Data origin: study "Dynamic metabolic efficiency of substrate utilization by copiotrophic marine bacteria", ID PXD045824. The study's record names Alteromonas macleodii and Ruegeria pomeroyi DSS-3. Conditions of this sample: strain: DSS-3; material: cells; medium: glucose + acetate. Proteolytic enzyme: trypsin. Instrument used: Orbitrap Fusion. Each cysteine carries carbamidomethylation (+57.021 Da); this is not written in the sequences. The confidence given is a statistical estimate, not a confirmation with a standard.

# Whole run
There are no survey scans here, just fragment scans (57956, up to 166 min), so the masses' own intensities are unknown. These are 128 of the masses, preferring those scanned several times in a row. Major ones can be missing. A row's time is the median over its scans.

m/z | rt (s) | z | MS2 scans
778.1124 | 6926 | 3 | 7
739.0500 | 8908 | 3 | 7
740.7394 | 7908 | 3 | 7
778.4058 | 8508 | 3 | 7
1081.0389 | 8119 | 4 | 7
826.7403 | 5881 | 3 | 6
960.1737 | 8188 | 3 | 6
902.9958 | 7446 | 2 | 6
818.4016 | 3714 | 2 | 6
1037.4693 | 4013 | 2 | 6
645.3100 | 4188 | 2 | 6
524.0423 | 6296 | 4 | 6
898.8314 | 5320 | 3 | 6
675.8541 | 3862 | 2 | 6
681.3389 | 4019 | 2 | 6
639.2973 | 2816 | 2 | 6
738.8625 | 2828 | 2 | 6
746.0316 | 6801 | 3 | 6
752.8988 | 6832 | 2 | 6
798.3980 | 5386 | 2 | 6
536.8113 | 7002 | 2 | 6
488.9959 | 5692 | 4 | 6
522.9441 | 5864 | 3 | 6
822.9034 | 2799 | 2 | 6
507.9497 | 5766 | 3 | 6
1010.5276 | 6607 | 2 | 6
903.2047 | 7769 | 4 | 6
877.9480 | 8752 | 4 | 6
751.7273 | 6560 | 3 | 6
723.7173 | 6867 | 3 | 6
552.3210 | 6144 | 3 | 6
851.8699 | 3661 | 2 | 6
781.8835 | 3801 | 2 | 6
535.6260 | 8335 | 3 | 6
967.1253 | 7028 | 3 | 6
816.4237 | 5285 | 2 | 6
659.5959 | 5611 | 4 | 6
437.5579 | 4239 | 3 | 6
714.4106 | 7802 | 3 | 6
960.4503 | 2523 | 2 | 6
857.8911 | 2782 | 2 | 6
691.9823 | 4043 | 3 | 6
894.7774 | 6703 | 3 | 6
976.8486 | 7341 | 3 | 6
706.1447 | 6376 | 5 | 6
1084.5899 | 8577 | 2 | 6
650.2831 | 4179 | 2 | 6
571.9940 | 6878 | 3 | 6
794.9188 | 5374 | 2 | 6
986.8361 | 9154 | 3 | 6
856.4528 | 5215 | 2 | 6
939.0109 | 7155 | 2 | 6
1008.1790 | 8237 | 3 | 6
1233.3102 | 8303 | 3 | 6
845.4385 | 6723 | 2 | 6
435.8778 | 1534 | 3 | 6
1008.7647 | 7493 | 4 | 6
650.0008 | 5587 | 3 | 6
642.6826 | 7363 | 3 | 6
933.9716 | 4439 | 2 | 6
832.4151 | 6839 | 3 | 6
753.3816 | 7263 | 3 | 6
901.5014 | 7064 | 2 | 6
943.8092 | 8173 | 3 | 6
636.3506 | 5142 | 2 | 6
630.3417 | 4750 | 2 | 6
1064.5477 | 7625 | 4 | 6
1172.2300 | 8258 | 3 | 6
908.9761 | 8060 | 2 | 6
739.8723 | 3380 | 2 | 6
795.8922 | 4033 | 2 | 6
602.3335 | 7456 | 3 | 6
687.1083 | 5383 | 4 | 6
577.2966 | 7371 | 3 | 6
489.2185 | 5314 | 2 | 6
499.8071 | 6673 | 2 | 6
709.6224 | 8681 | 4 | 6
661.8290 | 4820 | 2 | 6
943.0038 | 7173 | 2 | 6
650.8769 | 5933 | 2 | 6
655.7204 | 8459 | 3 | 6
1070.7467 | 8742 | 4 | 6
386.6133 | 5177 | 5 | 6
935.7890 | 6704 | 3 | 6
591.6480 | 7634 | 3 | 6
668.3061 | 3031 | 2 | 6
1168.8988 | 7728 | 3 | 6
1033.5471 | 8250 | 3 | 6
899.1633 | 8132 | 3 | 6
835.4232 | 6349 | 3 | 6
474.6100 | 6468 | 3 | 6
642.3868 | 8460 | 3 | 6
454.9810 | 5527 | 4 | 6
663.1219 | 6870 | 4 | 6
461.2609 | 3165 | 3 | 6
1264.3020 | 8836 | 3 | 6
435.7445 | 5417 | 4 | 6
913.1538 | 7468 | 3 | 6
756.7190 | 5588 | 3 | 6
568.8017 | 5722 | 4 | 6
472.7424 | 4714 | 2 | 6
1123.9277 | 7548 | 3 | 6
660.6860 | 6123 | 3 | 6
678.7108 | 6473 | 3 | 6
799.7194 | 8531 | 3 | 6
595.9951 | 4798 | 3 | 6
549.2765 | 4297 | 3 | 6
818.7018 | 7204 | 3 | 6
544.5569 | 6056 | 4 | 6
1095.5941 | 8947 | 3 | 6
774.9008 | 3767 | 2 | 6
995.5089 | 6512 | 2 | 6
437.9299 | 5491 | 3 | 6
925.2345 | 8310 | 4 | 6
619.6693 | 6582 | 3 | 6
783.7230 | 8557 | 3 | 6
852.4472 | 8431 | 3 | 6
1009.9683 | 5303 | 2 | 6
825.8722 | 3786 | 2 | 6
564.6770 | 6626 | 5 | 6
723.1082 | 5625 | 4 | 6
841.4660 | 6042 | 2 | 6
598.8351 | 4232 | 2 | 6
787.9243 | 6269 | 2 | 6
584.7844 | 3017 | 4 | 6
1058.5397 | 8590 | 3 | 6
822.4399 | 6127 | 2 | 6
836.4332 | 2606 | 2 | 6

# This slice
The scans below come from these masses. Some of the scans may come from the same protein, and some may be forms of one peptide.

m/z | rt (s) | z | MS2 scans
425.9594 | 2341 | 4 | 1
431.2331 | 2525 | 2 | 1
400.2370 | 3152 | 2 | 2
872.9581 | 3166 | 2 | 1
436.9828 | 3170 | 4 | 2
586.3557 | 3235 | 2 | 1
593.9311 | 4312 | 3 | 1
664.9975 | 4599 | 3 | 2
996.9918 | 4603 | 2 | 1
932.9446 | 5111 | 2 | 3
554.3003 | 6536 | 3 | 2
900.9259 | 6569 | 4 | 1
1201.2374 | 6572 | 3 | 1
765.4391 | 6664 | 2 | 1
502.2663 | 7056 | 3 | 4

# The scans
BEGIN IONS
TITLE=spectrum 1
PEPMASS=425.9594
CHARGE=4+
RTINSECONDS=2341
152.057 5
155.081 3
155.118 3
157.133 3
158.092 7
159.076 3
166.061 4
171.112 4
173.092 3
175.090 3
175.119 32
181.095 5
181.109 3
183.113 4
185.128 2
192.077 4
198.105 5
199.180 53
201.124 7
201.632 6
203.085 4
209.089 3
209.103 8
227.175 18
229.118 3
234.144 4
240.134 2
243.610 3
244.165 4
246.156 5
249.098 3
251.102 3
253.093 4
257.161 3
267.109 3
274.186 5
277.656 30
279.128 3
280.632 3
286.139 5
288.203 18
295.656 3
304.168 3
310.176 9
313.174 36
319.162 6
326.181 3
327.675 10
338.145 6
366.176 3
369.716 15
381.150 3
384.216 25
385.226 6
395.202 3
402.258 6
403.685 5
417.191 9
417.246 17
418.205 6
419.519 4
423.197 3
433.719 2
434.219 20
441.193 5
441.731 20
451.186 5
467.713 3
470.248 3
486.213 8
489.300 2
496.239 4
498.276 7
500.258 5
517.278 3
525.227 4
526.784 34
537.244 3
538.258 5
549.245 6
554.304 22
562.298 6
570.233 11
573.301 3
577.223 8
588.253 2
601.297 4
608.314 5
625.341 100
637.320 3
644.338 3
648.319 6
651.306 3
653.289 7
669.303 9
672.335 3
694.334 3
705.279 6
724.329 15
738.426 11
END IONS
Peak labels:
- y1 +R, 175.119
- y3 +AR, 402.258
- y3(2+), 201.632
- y5(2+) +HD, 327.675
- y6(2+) +I, 384.216
- y7(2+) +D, 441.731
- y8(2+) +I, 498.276
- y9(2+) +G, 526.784
- y10(2+) +A, 562.298
- b3 +KGA, 257.161
- b4 +C, 417.191
- b5 +C, 577.223
- b7 +AG, 705.279
- y1-NH3, 158.092
- y4-NH3, 500.258
- y5-NH3, 637.320
- y5-NH3(2+), 319.162
- b3-NH3, 240.134
- GID internal, 286.139
- DIH internal, 366.176
Hits: {"KGACCAGIDIHDARR as its M+1 isotope": "99%"}

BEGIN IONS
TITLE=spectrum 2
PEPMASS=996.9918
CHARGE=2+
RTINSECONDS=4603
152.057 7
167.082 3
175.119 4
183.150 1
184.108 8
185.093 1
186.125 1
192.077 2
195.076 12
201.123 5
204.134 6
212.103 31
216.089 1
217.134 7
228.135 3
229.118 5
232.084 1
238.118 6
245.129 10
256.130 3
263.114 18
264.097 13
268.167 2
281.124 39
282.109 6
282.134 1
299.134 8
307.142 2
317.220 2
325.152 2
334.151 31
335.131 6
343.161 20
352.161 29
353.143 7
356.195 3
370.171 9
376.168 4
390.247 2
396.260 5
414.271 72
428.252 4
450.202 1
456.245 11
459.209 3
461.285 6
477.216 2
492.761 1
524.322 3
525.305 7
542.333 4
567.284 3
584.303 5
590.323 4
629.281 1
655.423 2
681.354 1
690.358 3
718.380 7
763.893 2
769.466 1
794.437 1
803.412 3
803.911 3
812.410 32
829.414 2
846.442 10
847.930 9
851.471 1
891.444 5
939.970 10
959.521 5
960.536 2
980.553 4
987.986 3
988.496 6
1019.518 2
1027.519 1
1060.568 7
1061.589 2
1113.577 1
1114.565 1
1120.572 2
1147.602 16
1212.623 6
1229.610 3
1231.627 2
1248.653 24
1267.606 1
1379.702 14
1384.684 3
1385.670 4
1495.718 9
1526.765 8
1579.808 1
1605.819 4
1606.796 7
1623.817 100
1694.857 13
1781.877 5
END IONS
Peak labels:
- y3 +SRK, 390.247
- y4 +A, 461.285
- y5 +E, 590.323
- y6 +Q, 718.380
- y7 +Q, 846.442
- y8 +L, 959.521
- y9 +T, 1060.568
- y10 +S, 1147.602
- y11 +T, 1248.653
- y12 +M, 1379.702
- y12(2+), 690.358
- y13 +F, 1526.765
- y13(2+), 763.893
- y14 +P, 1623.817
- y14(2+), 812.410
- y15 +A, 1694.857
- y15(2+), 847.930
- y16 +S, 1781.877
- y16(2+), 891.444
- y17(2+) +P, 939.970
- b2 +NP, 212.103
- b3 +S, 299.134
- b4 +A, 370.171
- y7-NH3, 829.414
- y11-NH3, 1231.627
- y12-H2O(2+), 681.354
- y14-H2O, 1605.819
- y14-NH3, 1606.796
- y14-H2O(2+), 803.412
- y14-NH3(2+), 803.911
- b2-NH3, 195.076
- b3-H2O, 281.124
- b3-NH3, 282.109
- b4-H2O, 352.161
- b4-NH3, 353.143
- b5-NH3, 450.202
- b13-H2O, 1385.670
- a2, 184.108
- parent-H2O(2+), 987.986
- parent-NH3(2+), 988.496
- PS-H2O internal, 167.082
- PS internal, 185.093
- PF-CO internal, 217.134
- PSA-H2O internal, 238.118
- PF internal, 245.129
- PSA internal, 256.130
- PFM internal, 376.168
- PFMT internal, 477.216
Hits: {"NPSAPFMTSTLQQEASRK": "99%"}

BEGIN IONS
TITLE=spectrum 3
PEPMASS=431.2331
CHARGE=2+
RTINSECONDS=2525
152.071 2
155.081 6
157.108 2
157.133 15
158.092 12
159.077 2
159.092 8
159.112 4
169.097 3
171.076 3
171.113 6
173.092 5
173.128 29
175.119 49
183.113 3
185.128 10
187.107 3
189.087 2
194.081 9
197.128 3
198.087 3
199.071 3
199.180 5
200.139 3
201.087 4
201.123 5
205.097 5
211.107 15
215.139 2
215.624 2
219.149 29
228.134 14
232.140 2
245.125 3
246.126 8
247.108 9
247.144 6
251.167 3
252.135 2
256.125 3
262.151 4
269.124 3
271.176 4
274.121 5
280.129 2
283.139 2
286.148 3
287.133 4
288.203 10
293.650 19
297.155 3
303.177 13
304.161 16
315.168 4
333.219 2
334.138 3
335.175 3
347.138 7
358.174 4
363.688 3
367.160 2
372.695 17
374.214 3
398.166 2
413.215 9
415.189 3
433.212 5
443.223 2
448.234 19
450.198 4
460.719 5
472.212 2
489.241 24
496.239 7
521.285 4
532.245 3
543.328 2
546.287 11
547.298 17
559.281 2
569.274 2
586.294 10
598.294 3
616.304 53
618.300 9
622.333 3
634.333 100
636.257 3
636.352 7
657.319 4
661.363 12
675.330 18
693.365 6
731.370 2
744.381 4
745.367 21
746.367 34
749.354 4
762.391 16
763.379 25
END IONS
Peak labels:
- y1 +R, 175.119
- y2 +L, 288.203
- y3 +C, 448.234
- y4 +V, 547.298
- y5 +S, 634.333
- y6 +Q, 762.391
- b2 +VQ, 228.134
- b3 +S, 315.168
- y1-H2O, 157.108
- y1-NH3, 158.092
- y2-NH3, 271.176
- y6-H2O, 744.381
- y6-NH3, 745.367
- y6-H2O(2+), 372.695
- b2-NH3, 211.107
- b3-H2O, 297.155
- a2, 200.139
- SVC internal, 347.138
Hits: {"VQSVCLR": "99%"}

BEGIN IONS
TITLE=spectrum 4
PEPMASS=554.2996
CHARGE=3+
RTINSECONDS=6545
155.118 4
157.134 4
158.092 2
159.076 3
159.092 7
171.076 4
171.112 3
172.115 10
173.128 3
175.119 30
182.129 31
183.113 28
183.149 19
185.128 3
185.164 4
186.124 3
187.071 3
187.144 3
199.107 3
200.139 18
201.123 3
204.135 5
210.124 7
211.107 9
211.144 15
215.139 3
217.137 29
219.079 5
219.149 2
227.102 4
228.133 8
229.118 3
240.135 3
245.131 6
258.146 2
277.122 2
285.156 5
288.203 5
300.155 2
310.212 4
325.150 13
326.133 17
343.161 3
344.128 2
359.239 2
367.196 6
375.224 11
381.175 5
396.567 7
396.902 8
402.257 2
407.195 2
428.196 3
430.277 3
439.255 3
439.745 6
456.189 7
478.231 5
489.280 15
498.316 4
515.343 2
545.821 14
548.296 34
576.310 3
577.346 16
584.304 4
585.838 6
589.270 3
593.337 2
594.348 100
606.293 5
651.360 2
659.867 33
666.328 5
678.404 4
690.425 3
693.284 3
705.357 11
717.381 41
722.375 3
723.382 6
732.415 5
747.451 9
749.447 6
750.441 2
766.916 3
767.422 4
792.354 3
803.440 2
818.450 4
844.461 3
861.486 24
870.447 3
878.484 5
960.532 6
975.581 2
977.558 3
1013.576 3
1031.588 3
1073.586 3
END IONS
Peak labels:
- y1 +R, 175.119
- y3 +AR, 402.257
- y4 +L, 515.343
- y5 +Y, 678.404
- y6 +A, 749.447
- y6(2+), 375.224
- y7 +E, 878.484
- y7(2+), 439.745
- y8 +V, 977.558
- y8(2+), 489.280
- y9(2+) +L, 545.821
- y10(2+) +P, 594.348
- y11(2+) +M, 659.867
- y12(2+) +D, 717.381
- y13(2+) +V, 766.916
- b2 +QV, 228.133
- b3 +D, 343.161
- y1-NH3, 158.092
- y4-NH3, 498.316
- y6-NH3, 732.415
- y8-NH3, 960.532
- y10-NH3(2+), 585.838
- y11-NH3(2+), 651.360
- b2-H2O, 210.124
- b2-NH3, 211.107
- b3-H2O, 325.150
- b3-NH3, 326.133
- b4-H2O, 456.189
- b6-H2O, 666.328
- a2, 200.139
- parent-H2O(3+), 548.296
- LA-CO internal, 157.134
- PL-CO internal, 183.149
- LA internal, 185.128
- VE-CO internal, 201.123
- PL internal, 211.144
- VE internal, 229.118
- VEA internal, 300.155
- PLV internal, 310.212
- DMP internal, 344.128
- PLVE internal, 439.255
- y13(2+) iso1, 767.422
Hits: {"QVDMPLVEAYLARR": "99%"}
Probable co-eluting peptide: MLNGIFAAIR (2+, m/z 553.31): b2 245.131, y2 288.203, y3 359.239, y4 430.277, y5 577.346, y6 690.425, y7 747.451

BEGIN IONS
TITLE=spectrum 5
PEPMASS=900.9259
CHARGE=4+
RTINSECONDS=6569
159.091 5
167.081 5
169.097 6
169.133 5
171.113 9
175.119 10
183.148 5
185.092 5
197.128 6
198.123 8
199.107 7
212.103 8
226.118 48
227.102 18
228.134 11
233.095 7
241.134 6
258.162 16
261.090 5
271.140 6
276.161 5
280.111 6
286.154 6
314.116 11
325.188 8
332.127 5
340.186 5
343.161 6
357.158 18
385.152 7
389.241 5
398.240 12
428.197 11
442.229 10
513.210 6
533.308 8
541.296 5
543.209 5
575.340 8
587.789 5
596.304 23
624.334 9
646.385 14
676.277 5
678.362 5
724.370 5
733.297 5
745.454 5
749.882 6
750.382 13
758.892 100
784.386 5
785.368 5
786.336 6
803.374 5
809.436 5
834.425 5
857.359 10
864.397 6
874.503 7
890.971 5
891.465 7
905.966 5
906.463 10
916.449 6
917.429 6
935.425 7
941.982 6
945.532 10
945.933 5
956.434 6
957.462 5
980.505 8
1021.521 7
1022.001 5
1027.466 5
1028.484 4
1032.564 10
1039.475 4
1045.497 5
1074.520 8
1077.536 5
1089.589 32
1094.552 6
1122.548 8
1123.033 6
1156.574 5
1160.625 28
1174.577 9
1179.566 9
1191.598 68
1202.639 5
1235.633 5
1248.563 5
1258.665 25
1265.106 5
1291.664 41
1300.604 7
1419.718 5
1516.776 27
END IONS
Peak labels:
- y3 +IEK, 389.241
- y5 +SV, 575.340
- y6 +A, 646.385
- y7 +Y, 809.436
- y9 +GN, 980.505
- y10 +N, 1094.552
- y11 +P, 1191.598
- y11(2+), 596.304
- b2 +EM, 261.090
- b3 +A, 332.127
- b8, 864.397
- b9 +A, 935.425
- b18(2+), 945.933
- y8-NH3, 906.463
- y10-NH3, 1077.536
- y11-NH3, 1174.577
- y11-NH3(2+), 587.789
- y13-H2O, 1419.718
- b3-H2O, 314.116
- b4-H2O, 385.152
- b5-H2O, 513.210
- b6-H2O, 676.277
- b7-H2O, 733.297
- b9-H2O, 917.429
- a2, 233.095
- AAQ internal, 271.140
Hits: {"EMAAQYGLAVADKPDSQDICFVPNGNYASVIEK": "90%"}
Probable co-eluting peptide: WVPQMAGSAEVLSGITR (2+, m/z 901.47): y1 175.119, b2 286.154, y5 533.308, y7 745.454, y8 874.503, y9 945.532, y10 1032.564, y11 1089.589, y12 1160.625, y13 1291.664, y15 1516.776

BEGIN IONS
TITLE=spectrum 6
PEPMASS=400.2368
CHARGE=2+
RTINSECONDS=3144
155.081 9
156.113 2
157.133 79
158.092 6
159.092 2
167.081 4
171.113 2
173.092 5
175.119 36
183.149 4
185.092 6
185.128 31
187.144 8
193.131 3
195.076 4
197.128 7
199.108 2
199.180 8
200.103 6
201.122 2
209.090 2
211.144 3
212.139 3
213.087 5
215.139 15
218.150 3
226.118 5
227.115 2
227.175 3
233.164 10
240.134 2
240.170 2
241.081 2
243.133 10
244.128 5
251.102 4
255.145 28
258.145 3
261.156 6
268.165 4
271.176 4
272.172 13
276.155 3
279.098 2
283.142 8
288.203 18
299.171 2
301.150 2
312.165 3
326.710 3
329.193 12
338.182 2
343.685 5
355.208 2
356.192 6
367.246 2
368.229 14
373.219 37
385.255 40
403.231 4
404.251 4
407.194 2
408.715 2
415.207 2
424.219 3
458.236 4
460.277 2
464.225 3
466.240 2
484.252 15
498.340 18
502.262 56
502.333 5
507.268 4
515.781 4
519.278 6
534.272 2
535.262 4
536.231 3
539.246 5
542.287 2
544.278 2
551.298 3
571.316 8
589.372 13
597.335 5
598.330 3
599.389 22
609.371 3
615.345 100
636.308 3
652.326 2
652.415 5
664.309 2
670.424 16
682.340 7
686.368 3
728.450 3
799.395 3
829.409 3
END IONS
Peak labels:
- y1 +R, 175.119
- y2 +P, 272.172
- y3 +T, 373.219
- y4 +E, 502.262
- y5 +L, 615.345
- b2 +AL, 185.128
- y1-NH3, 158.092
- y2-NH3, 255.145
- y3-H2O, 355.208
- y3-NH3, 356.192
- y4-H2O, 484.252
- y5-H2O, 597.335
- y5-H2O(2+), 299.171
- a2, 157.133
- TP-CO internal, 171.113
- TP internal, 199.108
- LL-CO internal, 199.180
- LE-CO internal, 215.139
- LL internal, 227.175
- LE internal, 243.133
Hits: {"ALLETPR": "99%"}
Probable co-eluting peptide: EELFYDKEK (3+, m/z 400.86): y2 276.155, y3 404.251, y4 519.278, y5 682.340, y6 829.409

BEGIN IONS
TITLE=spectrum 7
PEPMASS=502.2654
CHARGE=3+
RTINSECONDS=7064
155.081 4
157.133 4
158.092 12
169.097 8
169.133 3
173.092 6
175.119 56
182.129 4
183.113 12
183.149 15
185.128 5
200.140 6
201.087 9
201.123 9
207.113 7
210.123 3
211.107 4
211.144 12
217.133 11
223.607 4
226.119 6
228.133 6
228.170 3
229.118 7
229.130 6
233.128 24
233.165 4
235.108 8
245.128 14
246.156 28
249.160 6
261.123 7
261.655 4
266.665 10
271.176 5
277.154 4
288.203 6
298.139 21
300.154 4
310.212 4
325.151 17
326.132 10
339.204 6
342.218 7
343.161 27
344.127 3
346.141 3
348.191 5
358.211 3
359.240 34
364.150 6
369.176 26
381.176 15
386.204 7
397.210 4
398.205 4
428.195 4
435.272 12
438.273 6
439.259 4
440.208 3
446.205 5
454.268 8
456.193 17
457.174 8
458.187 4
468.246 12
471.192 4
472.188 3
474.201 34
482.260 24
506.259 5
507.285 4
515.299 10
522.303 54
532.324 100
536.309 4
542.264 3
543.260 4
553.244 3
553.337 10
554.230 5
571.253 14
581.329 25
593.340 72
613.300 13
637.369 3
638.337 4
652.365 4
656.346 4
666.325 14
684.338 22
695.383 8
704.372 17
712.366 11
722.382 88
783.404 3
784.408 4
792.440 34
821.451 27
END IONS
Against scan 4, the neutral mass is about 156.10 Da lighter. Shared peaks include that scan's b2, b3 and y1. Shifted by that mass: scan 4's y3 to 246.156 (y2 here), y4 to 359.240 (y3 here), y5 to 522.303 (y4 here), y6 to 593.340 (y5 here), y7 to 722.382 (y6 here).
Peak labels:
- y1 +R, 175.119
- y2 +A, 246.156
- y3 +L, 359.240
- y4 +Y, 522.303
- y4(2+), 261.655
- y5 +A, 593.340
- y6 +E, 722.382
- y7 +V, 821.451
- b2 +QV, 228.133
- b3 +D, 343.161
- b4 +M, 474.201
- b5 +P, 571.253
- b6 +L, 684.338
- b7 +V, 783.404
- y1-NH3, 158.092
- y2-NH3, 229.130
- y6-H2O, 704.372
- b2-H2O, 210.123
- b2-NH3, 211.107
- b3-H2O, 325.151
- b3-NH3, 326.132
- b4-H2O, 456.193
- b4-NH3, 457.174
- b5-H2O, 553.244
- b5-NH3, 554.230
- b6-H2O, 666.325
- a2, 200.140
- a4, 446.205
- a5, 543.260
- a6, 656.346
- LA-CO internal, 157.133
- EA-CO internal, 173.092
- PL-CO internal, 183.149
- LA internal, 185.128
- EA internal, 201.087
- VE-CO internal, 201.123
- AY-CO internal, 207.113
- PL internal, 211.144
- VE internal, 229.118
- AY internal, 235.108
- YL-CO internal, 249.160
- YL internal, 277.154
- VEA internal, 300.154
- PLV internal, 310.212
- DMP internal, 344.127
- VDM internal, 346.141
- AYL internal, 348.191
- EAY internal, 364.150
Hits: {"QVDMPLVEAYLAR": "99%"}

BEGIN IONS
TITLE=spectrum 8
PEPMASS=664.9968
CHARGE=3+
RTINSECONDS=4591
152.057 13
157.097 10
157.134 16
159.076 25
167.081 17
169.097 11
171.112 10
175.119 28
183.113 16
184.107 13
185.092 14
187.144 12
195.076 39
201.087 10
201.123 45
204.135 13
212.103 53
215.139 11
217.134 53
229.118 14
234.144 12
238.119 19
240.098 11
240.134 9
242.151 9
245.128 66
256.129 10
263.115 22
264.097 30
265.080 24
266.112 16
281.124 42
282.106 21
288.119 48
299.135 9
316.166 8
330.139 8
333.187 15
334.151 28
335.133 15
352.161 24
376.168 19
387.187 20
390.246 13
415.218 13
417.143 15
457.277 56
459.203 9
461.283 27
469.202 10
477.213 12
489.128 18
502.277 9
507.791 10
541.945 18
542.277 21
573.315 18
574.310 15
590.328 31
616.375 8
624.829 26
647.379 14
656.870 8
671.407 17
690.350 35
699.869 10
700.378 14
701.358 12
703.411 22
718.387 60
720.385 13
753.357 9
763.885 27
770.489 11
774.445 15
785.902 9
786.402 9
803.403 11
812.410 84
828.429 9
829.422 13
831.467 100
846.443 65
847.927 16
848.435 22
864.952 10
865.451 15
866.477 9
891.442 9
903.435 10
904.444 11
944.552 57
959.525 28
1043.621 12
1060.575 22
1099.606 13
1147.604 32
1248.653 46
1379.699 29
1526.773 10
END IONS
The same neutral mass as scan 2, in a different charge state and at about the same time. The peaks in common include that scan's y11, y12, y12(2+), y13, y13(2+), y14(2+), y15(2+) and y16(2+).
Peak labels:
- y3 +SRK, 390.246
- y4 +A, 461.283
- y5 +E, 590.328
- y6 +Q, 718.387
- y7 +Q, 846.443
- y8 +L, 959.525
- y9 +T, 1060.575
- y10 +S, 1147.604
- y10(2+), 574.310
- y11 +T, 1248.653
- y11(2+), 624.829
- y12 +M, 1379.699
- y12(2+), 690.350
- y13 +F, 1526.773
- y13(2+), 763.885
- y14(2+) +P, 812.410
- y15(2+) +A, 847.927
- y16(2+) +S, 891.442
- b2 +NP, 212.103
- b3 +S, 299.135
- y6-H2O, 700.378
- y6-NH3, 701.358
- y7-H2O, 828.429
- y7-NH3, 829.422
- y14-H2O(2+), 803.403
- b2-NH3, 195.076
- b3-H2O, 281.124
- b3-NH3, 282.106
- b4-H2O, 352.161
- a2, 184.107
- PSA-H2O internal, 238.119
- PSA internal, 256.129
- EAS internal, 288.119
- APF internal, 316.166
- PFM internal, 376.168
- PFMT internal, 477.213
- y15(2+) iso1, 848.435
Hits: {"NPSAPFMTSTLQQEASRK": "99%"}

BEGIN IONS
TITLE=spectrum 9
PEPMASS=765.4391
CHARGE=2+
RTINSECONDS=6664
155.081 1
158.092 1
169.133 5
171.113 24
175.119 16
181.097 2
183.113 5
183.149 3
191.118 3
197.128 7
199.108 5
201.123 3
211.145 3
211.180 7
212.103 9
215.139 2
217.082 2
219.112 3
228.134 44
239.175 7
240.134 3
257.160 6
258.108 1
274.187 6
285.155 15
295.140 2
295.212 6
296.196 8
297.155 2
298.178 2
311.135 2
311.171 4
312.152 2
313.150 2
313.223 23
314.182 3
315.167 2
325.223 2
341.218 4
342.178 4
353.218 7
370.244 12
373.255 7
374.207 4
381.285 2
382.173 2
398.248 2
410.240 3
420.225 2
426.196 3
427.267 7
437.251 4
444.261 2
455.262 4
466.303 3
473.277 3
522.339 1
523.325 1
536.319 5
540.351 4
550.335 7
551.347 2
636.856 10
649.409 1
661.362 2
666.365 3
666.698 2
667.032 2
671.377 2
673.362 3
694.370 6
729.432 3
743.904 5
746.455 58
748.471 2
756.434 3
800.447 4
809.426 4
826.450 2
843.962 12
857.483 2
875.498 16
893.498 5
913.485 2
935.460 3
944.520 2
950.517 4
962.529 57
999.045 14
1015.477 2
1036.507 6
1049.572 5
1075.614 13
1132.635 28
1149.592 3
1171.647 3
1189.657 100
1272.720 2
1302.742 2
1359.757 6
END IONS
Peak labels:
- y1 +R, 175.119
- y2 +V, 274.187
- y3 +V, 373.255
- y4 +Y, 536.319
- y5 +L, 649.409
- y6 +P, 746.455
- y7 +E, 875.498
- y8 +S, 962.529
- y9 +L, 1075.614
- y10 +G, 1132.635
- y11 +G, 1189.657
- y12 +I, 1302.742
- y13 +G, 1359.757
- b2 +GL, 171.113
- b3 +G, 228.134
- b4 +I, 341.218
- b6 +GG, 455.262
- y1-NH3, 158.092
- y2-NH3, 257.160
- y6-NH3, 729.432
- y7-H2O, 857.483
- y8-H2O, 944.520
- y11-H2O, 1171.647
- y13-H2O(2+), 671.377
- b6-H2O, 437.251
- b7-H2O, 550.335
- a4, 313.223
- a6, 427.267
- parent-H2O(2+), 756.434
- LS-H2O internal, 183.113
- PL-CO internal, 183.149
- LS internal, 201.123
- PL internal, 211.145
- SE internal, 217.082
- GIGG internal, 285.155
- GGLS internal, 315.167
- PLY internal, 374.207
- PLYV internal, 473.277
Hits: {"GLGIGGLSEPLYVVR": "99%"}
Probable co-eluting peptide: AFYLTFDNVEVGR (2+, m/z 765.88): b2 219.112, b3 382.173, y6 673.362, y8 935.460, y9 1036.507, y10 1149.592

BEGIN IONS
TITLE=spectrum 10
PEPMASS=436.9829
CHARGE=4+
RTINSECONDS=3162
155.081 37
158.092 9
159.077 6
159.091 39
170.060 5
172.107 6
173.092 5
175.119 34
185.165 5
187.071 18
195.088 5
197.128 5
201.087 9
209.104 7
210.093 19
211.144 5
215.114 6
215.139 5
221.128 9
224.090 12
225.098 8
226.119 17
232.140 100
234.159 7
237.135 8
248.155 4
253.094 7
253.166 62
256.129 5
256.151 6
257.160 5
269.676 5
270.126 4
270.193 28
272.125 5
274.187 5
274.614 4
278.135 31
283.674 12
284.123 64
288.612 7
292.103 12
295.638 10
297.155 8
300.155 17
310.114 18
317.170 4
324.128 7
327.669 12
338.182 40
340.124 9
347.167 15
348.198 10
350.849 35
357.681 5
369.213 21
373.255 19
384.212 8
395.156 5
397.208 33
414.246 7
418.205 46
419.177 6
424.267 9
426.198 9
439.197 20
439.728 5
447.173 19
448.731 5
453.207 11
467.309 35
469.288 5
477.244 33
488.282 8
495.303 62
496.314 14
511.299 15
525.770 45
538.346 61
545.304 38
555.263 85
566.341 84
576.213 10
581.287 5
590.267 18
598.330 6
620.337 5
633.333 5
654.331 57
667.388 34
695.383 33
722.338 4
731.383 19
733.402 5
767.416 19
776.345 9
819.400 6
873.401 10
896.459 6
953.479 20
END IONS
Peak labels:
- y1 +R, 175.119
- y2 +G, 232.140
- y3 +D, 347.167
- y4 +A, 418.205
- y5 +H, 555.263
- y5(2+), 278.135
- y6 +V, 654.331
- y6(2+), 327.669
- y7 +I, 767.416
- y7(2+), 384.212
- y8 +E, 896.459
- y8(2+), 448.731
- y9 +G, 953.479
- y9(2+), 477.244
- y10(2+) +P, 525.770
- y10(3+), 350.849
- b2 +LR, 270.193
- b4 +PG, 424.267
- b5 +A, 495.303
- b5(2+), 248.155
- b6 +A, 566.341
- b6(2+), 283.674
- b7 +E, 695.383
- b7(2+), 348.198
- y1-NH3, 158.092
- y2-NH3, 215.114
- y8-H2O(2+), 439.728
- y11-H2O(2+), 581.287
- b2-NH3, 253.166
- a5, 467.309
- a6, 538.346
- a7, 667.388
- PG internal, 155.081
- GE-CO internal, 159.077
- AE-CO internal, 173.092
- GE internal, 187.071
- AE internal, 201.087
- HA internal, 209.104
- PGA internal, 226.119
- VH internal, 237.135
- AAE internal, 272.125
- EPG internal, 284.123
- PGAA internal, 297.155
- GEI internal, 300.155
- HAD internal, 324.128
- PGEI internal, 397.208
- PGAAE internal, 426.198
- PGEIVH internal, 633.333
Hits: {"LRPGAAEPGEIVHADGR": "99%"}
Probable co-eluting peptide: HGDHEWGDVVR (3+, m/z 436.20): b2 195.088, y2 274.187, b3 310.114, y3 373.255, b4 447.173, y4 488.282, y5 545.304, b5 576.213, y6 731.383

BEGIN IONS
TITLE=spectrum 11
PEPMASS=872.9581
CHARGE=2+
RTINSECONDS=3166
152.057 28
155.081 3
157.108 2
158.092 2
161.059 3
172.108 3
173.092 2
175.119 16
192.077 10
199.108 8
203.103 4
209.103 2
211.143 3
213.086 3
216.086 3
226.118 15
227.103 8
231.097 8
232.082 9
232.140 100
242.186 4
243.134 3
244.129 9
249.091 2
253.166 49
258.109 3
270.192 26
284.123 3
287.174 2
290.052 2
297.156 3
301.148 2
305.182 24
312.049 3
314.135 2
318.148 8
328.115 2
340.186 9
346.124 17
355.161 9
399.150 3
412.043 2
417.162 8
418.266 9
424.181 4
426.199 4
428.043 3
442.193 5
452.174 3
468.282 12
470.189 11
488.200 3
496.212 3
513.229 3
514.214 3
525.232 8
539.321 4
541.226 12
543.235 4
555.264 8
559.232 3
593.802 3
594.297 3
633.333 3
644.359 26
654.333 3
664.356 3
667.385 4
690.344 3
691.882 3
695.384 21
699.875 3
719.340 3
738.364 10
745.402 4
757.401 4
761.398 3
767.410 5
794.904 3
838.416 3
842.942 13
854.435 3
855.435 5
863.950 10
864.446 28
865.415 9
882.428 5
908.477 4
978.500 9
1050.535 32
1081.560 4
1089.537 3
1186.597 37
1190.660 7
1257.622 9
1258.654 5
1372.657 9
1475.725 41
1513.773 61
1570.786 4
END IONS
Same neutral mass as scan 10, in a different charge state and at about the same time. Recurring here: scan 10's b2, b7, y1, y2, y5, y6 and y7.
Peak labels:
- y1 +R, 175.119
- y2 +G, 232.140
- y5 +HAD, 555.264
- y6 +V, 654.333
- y7 +I, 767.410
- y10 +PGE, 1050.535
- y15, 1475.725
- y15(2+), 738.364
- b2 +LR, 270.192
- b7, 695.384
- b10 +PGE, 978.500
- b12 +IV, 1190.660
- b13(2+) +H, 664.356
- b14(2+) +A, 699.875
- b15 +D, 1513.773
- b15(2+), 757.401
- b16 +G, 1570.786
- y1-H2O, 157.108
- y1-NH3, 158.092
- b2-NH3, 253.166
- a7, 667.385
- parent-H2O(2+), 863.950
- parent-NH3(2+), 864.446
- PG internal, 155.081
- EP-CO internal, 199.108
- HA internal, 209.103
- PGA internal, 226.118
- EP internal, 227.103
- EI internal, 243.134
- EPG internal, 284.123
- PGAA internal, 297.156
- AEPG internal, 355.161
- PGAAE internal, 426.199
- PGEIVH internal, 633.333
Hits: {"LRPGAAEPGEIVHADGR": "99%"}

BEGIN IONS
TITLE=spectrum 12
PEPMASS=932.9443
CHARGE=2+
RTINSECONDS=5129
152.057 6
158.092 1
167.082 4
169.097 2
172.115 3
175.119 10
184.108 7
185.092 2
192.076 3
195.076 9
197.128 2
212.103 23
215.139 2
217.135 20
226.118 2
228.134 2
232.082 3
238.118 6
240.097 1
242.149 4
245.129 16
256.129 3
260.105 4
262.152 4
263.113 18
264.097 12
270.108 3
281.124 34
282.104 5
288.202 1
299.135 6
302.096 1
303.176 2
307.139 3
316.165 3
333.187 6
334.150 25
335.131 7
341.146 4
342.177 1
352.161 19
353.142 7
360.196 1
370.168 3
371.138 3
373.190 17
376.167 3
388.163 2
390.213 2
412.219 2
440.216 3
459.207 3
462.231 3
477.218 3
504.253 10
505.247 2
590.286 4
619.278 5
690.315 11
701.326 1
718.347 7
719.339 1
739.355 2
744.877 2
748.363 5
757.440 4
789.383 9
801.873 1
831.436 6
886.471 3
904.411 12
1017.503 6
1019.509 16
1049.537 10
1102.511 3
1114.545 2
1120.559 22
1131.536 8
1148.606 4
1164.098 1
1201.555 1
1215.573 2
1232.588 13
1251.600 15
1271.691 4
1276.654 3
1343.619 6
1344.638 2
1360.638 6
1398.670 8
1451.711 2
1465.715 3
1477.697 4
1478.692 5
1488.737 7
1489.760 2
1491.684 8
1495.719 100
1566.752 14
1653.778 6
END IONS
Compared with scan 8, the neutral mass is about 128.09 Da lighter. Recurring here: scan 8's b2 and b3. Shifted by that mass: scan 8's y3 to 262.152 (y2 here), y4 to 333.187 (y3 here), y5 to 462.231 (y4 here), y6 to 590.286 (y5 here), y7 to 718.347 (y6 here).
Peak labels:
- y1 +R, 175.119
- y2 +S, 262.152
- y3 +A, 333.187
- y4 +E, 462.231
- y5 +Q, 590.286
- y6 +Q, 718.347
- y7 +L, 831.436
- y9 +ST, 1019.509
- y10 +T, 1120.559
- y11 +M, 1251.600
- y12 +F, 1398.670
- y13 +P, 1495.719
- y13(2+), 748.363
- y14 +A, 1566.752
- y15 +S, 1653.778
- b2 +NP, 212.103
- b3 +S, 299.135
- b4 +A, 370.168
- y1-NH3, 158.092
- y3-NH3, 316.165
- y6-NH3, 701.326
- y13-H2O, 1477.697
- y13-NH3, 1478.692
- y13-H2O(2+), 739.355
- b2-NH3, 195.076
- b3-H2O, 281.124
- b4-H2O, 352.161
- b4-NH3, 353.142
- a2, 184.108
- a4, 342.177
- PS-H2O internal, 167.082
- AP internal, 169.097
- PS internal, 185.092
- TL-H2O internal, 197.128
- TL internal, 215.139
- PSA-H2O internal, 238.118
- LQ internal, 242.149
- PSA internal, 256.129
- PFM internal, 376.167
- PFMT internal, 477.218
Hits: {"NPSAPFMTSTLQQEASR": "99%"}
Probable co-eluting peptide: MIQMQTNLDVADNSGAR (2+, m/z 932.44): b2 245.129, y3 303.176, b3 373.190, y5 504.253, y6 619.278, y7 690.315, y8 789.383, y9 904.411, y11 1131.536, y12 1232.588, y13 1360.638, y14 1491.684

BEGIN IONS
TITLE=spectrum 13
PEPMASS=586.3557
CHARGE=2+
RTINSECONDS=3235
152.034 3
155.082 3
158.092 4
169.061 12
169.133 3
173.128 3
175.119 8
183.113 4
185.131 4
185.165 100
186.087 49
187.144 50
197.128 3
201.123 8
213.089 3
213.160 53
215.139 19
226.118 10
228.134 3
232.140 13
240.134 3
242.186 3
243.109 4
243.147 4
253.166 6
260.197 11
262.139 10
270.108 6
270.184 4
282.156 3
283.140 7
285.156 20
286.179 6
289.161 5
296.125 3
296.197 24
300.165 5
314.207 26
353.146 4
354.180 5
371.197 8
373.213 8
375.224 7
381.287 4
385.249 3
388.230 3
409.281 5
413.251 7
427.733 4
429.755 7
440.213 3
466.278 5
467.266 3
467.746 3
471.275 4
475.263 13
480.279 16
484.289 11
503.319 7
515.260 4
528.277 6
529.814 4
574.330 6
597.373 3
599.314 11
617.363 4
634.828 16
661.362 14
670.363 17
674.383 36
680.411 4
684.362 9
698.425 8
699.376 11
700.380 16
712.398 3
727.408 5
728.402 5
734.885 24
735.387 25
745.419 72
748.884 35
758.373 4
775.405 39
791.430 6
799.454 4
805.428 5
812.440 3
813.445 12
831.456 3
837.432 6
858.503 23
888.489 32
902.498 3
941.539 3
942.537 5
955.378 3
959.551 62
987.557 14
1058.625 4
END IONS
Peak labels:
- y2 +DK, 262.139
- y3 +L, 375.224
- y4 +K, 503.319
- y5 +N, 617.363
- y6 +G, 674.383
- y7 +A, 745.419
- y7(2+), 373.213
- y8 +L, 858.503
- y8(2+), 429.755
- y9 +T, 959.551
- y9(2+), 480.279
- y10 +V, 1058.625
- y10(2+), 529.814
- b2 +LV, 213.160
- b3 +T, 314.207
- y7-H2O, 727.408
- y9-H2O, 941.539
- y9-H2O(2+), 471.275
- b3-H2O, 296.197
- b4-H2O, 409.281
- a2, 185.165
- VT-CO internal, 173.128
- VT-H2O internal, 183.113
- TL-CO internal, 187.144
- TL-H2O internal, 197.128
- VT internal, 201.123
- TL internal, 215.139
- KL internal, 242.186
- AGN internal, 243.109
- NK internal, 243.147
- GNK internal, 300.165
- GNKL internal, 413.251
Hits: {"LVTLAGNKLDK": "99%"}
Probable co-eluting peptide: GQVINSVSVGGR (2+, m/z 586.82): y1 175.119, b2 186.087, y2 232.140, b3 285.156, y3 289.161, y4 388.230, y5 475.263, y6 574.330, b6 599.314, y7 661.362, y8 775.405, y9 888.489, y10 987.557

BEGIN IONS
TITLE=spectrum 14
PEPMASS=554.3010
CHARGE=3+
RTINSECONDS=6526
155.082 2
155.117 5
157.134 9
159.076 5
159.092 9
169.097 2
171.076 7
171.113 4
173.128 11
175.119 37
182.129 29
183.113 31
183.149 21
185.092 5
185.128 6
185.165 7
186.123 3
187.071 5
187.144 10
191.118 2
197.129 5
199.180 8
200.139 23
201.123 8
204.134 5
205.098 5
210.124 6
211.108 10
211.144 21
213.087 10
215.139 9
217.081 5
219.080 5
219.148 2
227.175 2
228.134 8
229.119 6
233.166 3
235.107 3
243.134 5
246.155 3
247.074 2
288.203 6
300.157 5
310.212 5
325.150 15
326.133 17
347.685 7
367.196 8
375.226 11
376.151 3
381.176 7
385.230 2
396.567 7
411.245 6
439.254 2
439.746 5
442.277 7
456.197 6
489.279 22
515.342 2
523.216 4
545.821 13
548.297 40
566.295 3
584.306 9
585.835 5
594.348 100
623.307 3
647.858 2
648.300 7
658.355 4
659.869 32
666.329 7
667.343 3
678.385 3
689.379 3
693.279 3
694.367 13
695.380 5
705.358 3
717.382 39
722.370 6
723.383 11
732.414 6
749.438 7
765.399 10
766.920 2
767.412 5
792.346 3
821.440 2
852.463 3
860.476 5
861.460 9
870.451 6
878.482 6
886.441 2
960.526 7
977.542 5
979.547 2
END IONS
The same precursor as scan 4 and at about the same time. Recurring here: scan 4's y7(2+), y8, y8(2+), y9(2+), y10(2+), y11(2+), y12(2+) and y13(2+).
Peak labels:
- y1 +R, 175.119
- y4 +LAR, 515.342
- y6 +AY, 749.438
- y6(2+), 375.226
- y7 +E, 878.482
- y7(2+), 439.746
- y8 +V, 977.542
- y8(2+), 489.279
- y9(2+) +L, 545.821
- y10(2+) +P, 594.348
- y11(2+) +M, 659.869
- y12(2+) +D, 717.382
- y13(2+) +V, 766.920
- b2 +QV, 228.134
- y3-NH3, 385.230
- y6-NH3, 732.414
- y7-H2O, 860.476
- y7-NH3, 861.460
- y8-NH3, 960.526
- y10-NH3(2+), 585.835
- b2-H2O, 210.124
- b2-NH3, 211.108
- b3-H2O, 325.150
- b3-NH3, 326.133
- b4-H2O, 456.197
- b6-H2O, 666.329
- b7-H2O, 765.399
- a2, 200.139
- parent-H2O(3+), 548.297
- LA-CO internal, 157.134
- PL-CO internal, 183.149
- LA internal, 185.128
- VE-CO internal, 201.123
- PL internal, 211.144
- DM-CO internal, 219.080
- VE internal, 229.119
- AY internal, 235.107
- DM internal, 247.074
- VEA internal, 300.157
- PLV internal, 310.212
- PLVE internal, 439.254
Hits: {"QVDMPLVEAYLARR": "99%"}

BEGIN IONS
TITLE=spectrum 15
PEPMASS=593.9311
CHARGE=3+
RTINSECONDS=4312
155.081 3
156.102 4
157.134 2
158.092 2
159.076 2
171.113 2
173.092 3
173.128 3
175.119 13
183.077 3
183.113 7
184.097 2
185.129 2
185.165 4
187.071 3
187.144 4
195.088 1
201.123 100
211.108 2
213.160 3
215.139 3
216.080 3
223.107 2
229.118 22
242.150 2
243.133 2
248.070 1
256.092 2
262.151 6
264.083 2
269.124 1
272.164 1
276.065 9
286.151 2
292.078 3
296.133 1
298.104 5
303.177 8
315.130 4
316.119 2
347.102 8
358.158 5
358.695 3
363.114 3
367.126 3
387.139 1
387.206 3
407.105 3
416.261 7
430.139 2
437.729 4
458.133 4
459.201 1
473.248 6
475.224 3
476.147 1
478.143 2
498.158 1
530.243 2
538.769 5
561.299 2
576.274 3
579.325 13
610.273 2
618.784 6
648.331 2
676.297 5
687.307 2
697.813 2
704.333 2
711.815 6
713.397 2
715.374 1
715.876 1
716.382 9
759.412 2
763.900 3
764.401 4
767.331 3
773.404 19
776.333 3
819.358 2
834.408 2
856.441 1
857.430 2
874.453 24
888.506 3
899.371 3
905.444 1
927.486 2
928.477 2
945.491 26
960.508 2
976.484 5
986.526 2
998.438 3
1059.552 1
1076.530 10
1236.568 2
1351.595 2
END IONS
Peak labels:
- y1 +R, 175.119
- y2 +Q, 303.177
- y3 +I, 416.261
- y4 +Y, 579.325
- y5 +H, 716.382
- y5(2+), 358.695
- y6 +G, 773.404
- y6(2+), 387.206
- y7 +T, 874.453
- y7(2+), 437.729
- y8 +A, 945.491
- y8(2+), 473.248
- y9 +M, 1076.530
- y9(2+), 538.769
- y10 +C, 1236.568
- y10(2+), 618.784
- y11 +D, 1351.595
- y11(2+), 676.297
- y12(2+) +A, 711.815
- y13(2+) +E, 776.333
- b2 +DL, 229.118
- b3 +E, 358.158
- y1-NH3, 158.092
- y2-NH3, 286.151
- y7-H2O, 856.441
- y7-NH3, 857.430
- y8-H2O, 927.486
- y10-NH3(2+), 610.273
- y13-H2O(2+), 767.331
- b2-H2O, 211.108
- a2, 201.123
- AT-H2O internal, 155.081
- TG internal, 159.076
- AT internal, 173.092
- AD internal, 187.071
- GH internal, 195.088
- LE-CO internal, 215.139
- IQ internal, 242.150
- LE internal, 243.133
- DC-CO internal, 248.070
- CM-CO internal, 264.083
- DC internal, 276.065
- CM internal, 292.078
- TGH internal, 296.133
- ADC internal, 347.102
- CMA internal, 363.114
- DCM internal, 407.105
- TGHY internal, 459.201
- EADC internal, 476.147
- ADCM internal, 478.143
Hits: {"DLEADCMATGHYIQR": "99%"}

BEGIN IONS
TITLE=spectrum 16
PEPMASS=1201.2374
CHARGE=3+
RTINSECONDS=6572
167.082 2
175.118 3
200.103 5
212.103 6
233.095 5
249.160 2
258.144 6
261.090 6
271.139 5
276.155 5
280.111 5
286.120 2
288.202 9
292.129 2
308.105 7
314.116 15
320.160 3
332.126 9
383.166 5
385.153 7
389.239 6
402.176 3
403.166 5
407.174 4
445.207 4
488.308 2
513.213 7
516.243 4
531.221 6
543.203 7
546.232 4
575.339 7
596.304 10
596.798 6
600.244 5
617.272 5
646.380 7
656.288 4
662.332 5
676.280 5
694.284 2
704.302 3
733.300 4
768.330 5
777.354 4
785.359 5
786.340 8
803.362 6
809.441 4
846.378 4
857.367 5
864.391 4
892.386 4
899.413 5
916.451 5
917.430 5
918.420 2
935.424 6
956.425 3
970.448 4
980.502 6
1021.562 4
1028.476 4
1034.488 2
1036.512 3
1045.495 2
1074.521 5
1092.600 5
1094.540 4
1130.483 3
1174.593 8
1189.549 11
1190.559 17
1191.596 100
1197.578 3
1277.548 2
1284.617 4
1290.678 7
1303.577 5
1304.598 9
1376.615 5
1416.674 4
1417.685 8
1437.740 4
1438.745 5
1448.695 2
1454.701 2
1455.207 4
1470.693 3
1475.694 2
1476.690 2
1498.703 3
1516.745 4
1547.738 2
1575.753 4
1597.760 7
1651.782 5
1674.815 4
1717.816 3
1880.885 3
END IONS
Peak labels:
- y2 +EK, 276.155
- y3 +I, 389.239
- y4 +V, 488.308
- y5 +S, 575.339
- y6 +A, 646.380
- y7 +Y, 809.441
- y9 +GN, 980.502
- y10 +N, 1094.540
- y11 +P, 1191.596
- y11(2+), 596.304
- y12 +V, 1290.678
- y13 +F, 1437.740
- y14 +C, 1597.760
- b2 +EM, 261.090
- b3 +A, 332.126
- b4 +A, 403.166
- b5 +Q, 531.221
- b6 +Y, 694.284
- b8 +GL, 864.391
- b9 +A, 935.424
- b10 +V, 1034.488
- y2-H2O, 258.144
- y26-H2O(2+), 1416.674
- b3-H2O, 314.116
- b4-H2O, 385.153
- b5-H2O, 513.213
- b6-H2O, 676.280
- b7-H2O, 733.300
- b8-H2O, 846.378
- b9-H2O, 917.430
- a2, 233.095
- AQ internal, 200.103
- PN internal, 212.103
- AAQ internal, 271.139
- CF-CO internal, 280.111
- QY internal, 292.129
- CF internal, 308.105
- PNGN internal, 383.166
- CFV internal, 407.174
- PDSQD internal, 543.203
- PNGNY internal, 546.232
- PNGNYA internal, 617.272
- PDSQDI internal, 656.288
- y13 iso1, 1438.745
Hits: {"EMAAQYGLAVADKPDSQDICFVPNGNYASVIEK as its M+1 isotope": "70%", "EMAAQYGLAVADKPDSQ(deam)DICFVPNGNYASVIEK": "15%"}
The extra dalton could be deamidation or an isotope peak.

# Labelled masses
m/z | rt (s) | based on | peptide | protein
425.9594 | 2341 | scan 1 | KGACCAGIDIHDARR as its M+1 isotope | mnmA
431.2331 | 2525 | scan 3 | VQSVCLR | topA
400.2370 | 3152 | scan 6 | ALLETPR | topA
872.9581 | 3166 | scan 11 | LRPGAAEPGEIVHADGR | mnmA
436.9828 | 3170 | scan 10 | LRPGAAEPGEIVHADGR | mnmA
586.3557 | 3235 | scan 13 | LVTLAGNKLDK | topA
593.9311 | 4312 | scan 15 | DLEADCMATGHYIQR | mnmA
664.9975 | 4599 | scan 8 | NPSAPFMTSTLQQEASRK | topA
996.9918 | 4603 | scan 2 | NPSAPFMTSTLQQEASRK | topA
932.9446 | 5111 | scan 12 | NPSAPFMTSTLQQEASR | topA
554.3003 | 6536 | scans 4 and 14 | QVDMPLVEAYLARR | topA
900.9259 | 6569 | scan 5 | EMAAQYGLAVADKPDSQDICFVPNGNYASVIEK | mnmA
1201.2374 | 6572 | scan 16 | EMAAQYGLAVADKPDSQDICFVPNGNYASVIEK as its M+1 isotope (uncertain) | mnmA
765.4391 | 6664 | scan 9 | GLGIGGLSEPLYVVR | mnmA
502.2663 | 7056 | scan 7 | QVDMPLVEAYLAR | topA

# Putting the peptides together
- Scans 1, 5, 9, 10, 11, 15 and 16: 5 peptides of tRNA-specific 2-thiouridylase MnmA (mnmA, Q5LST9). These scans cover residues 58-72, 129-143, 192-241 and 259-273 of its 375 residues.
- Scans 2, 3, 4, 6, 7, 8, 12, 13 and 14: 7 peptides of DNA topoisomerase 1 (topA, Q5LNX4). These scans cover residues 130-143, 170-176, 198-204, 212-222 and 256-273 of its 880 residues.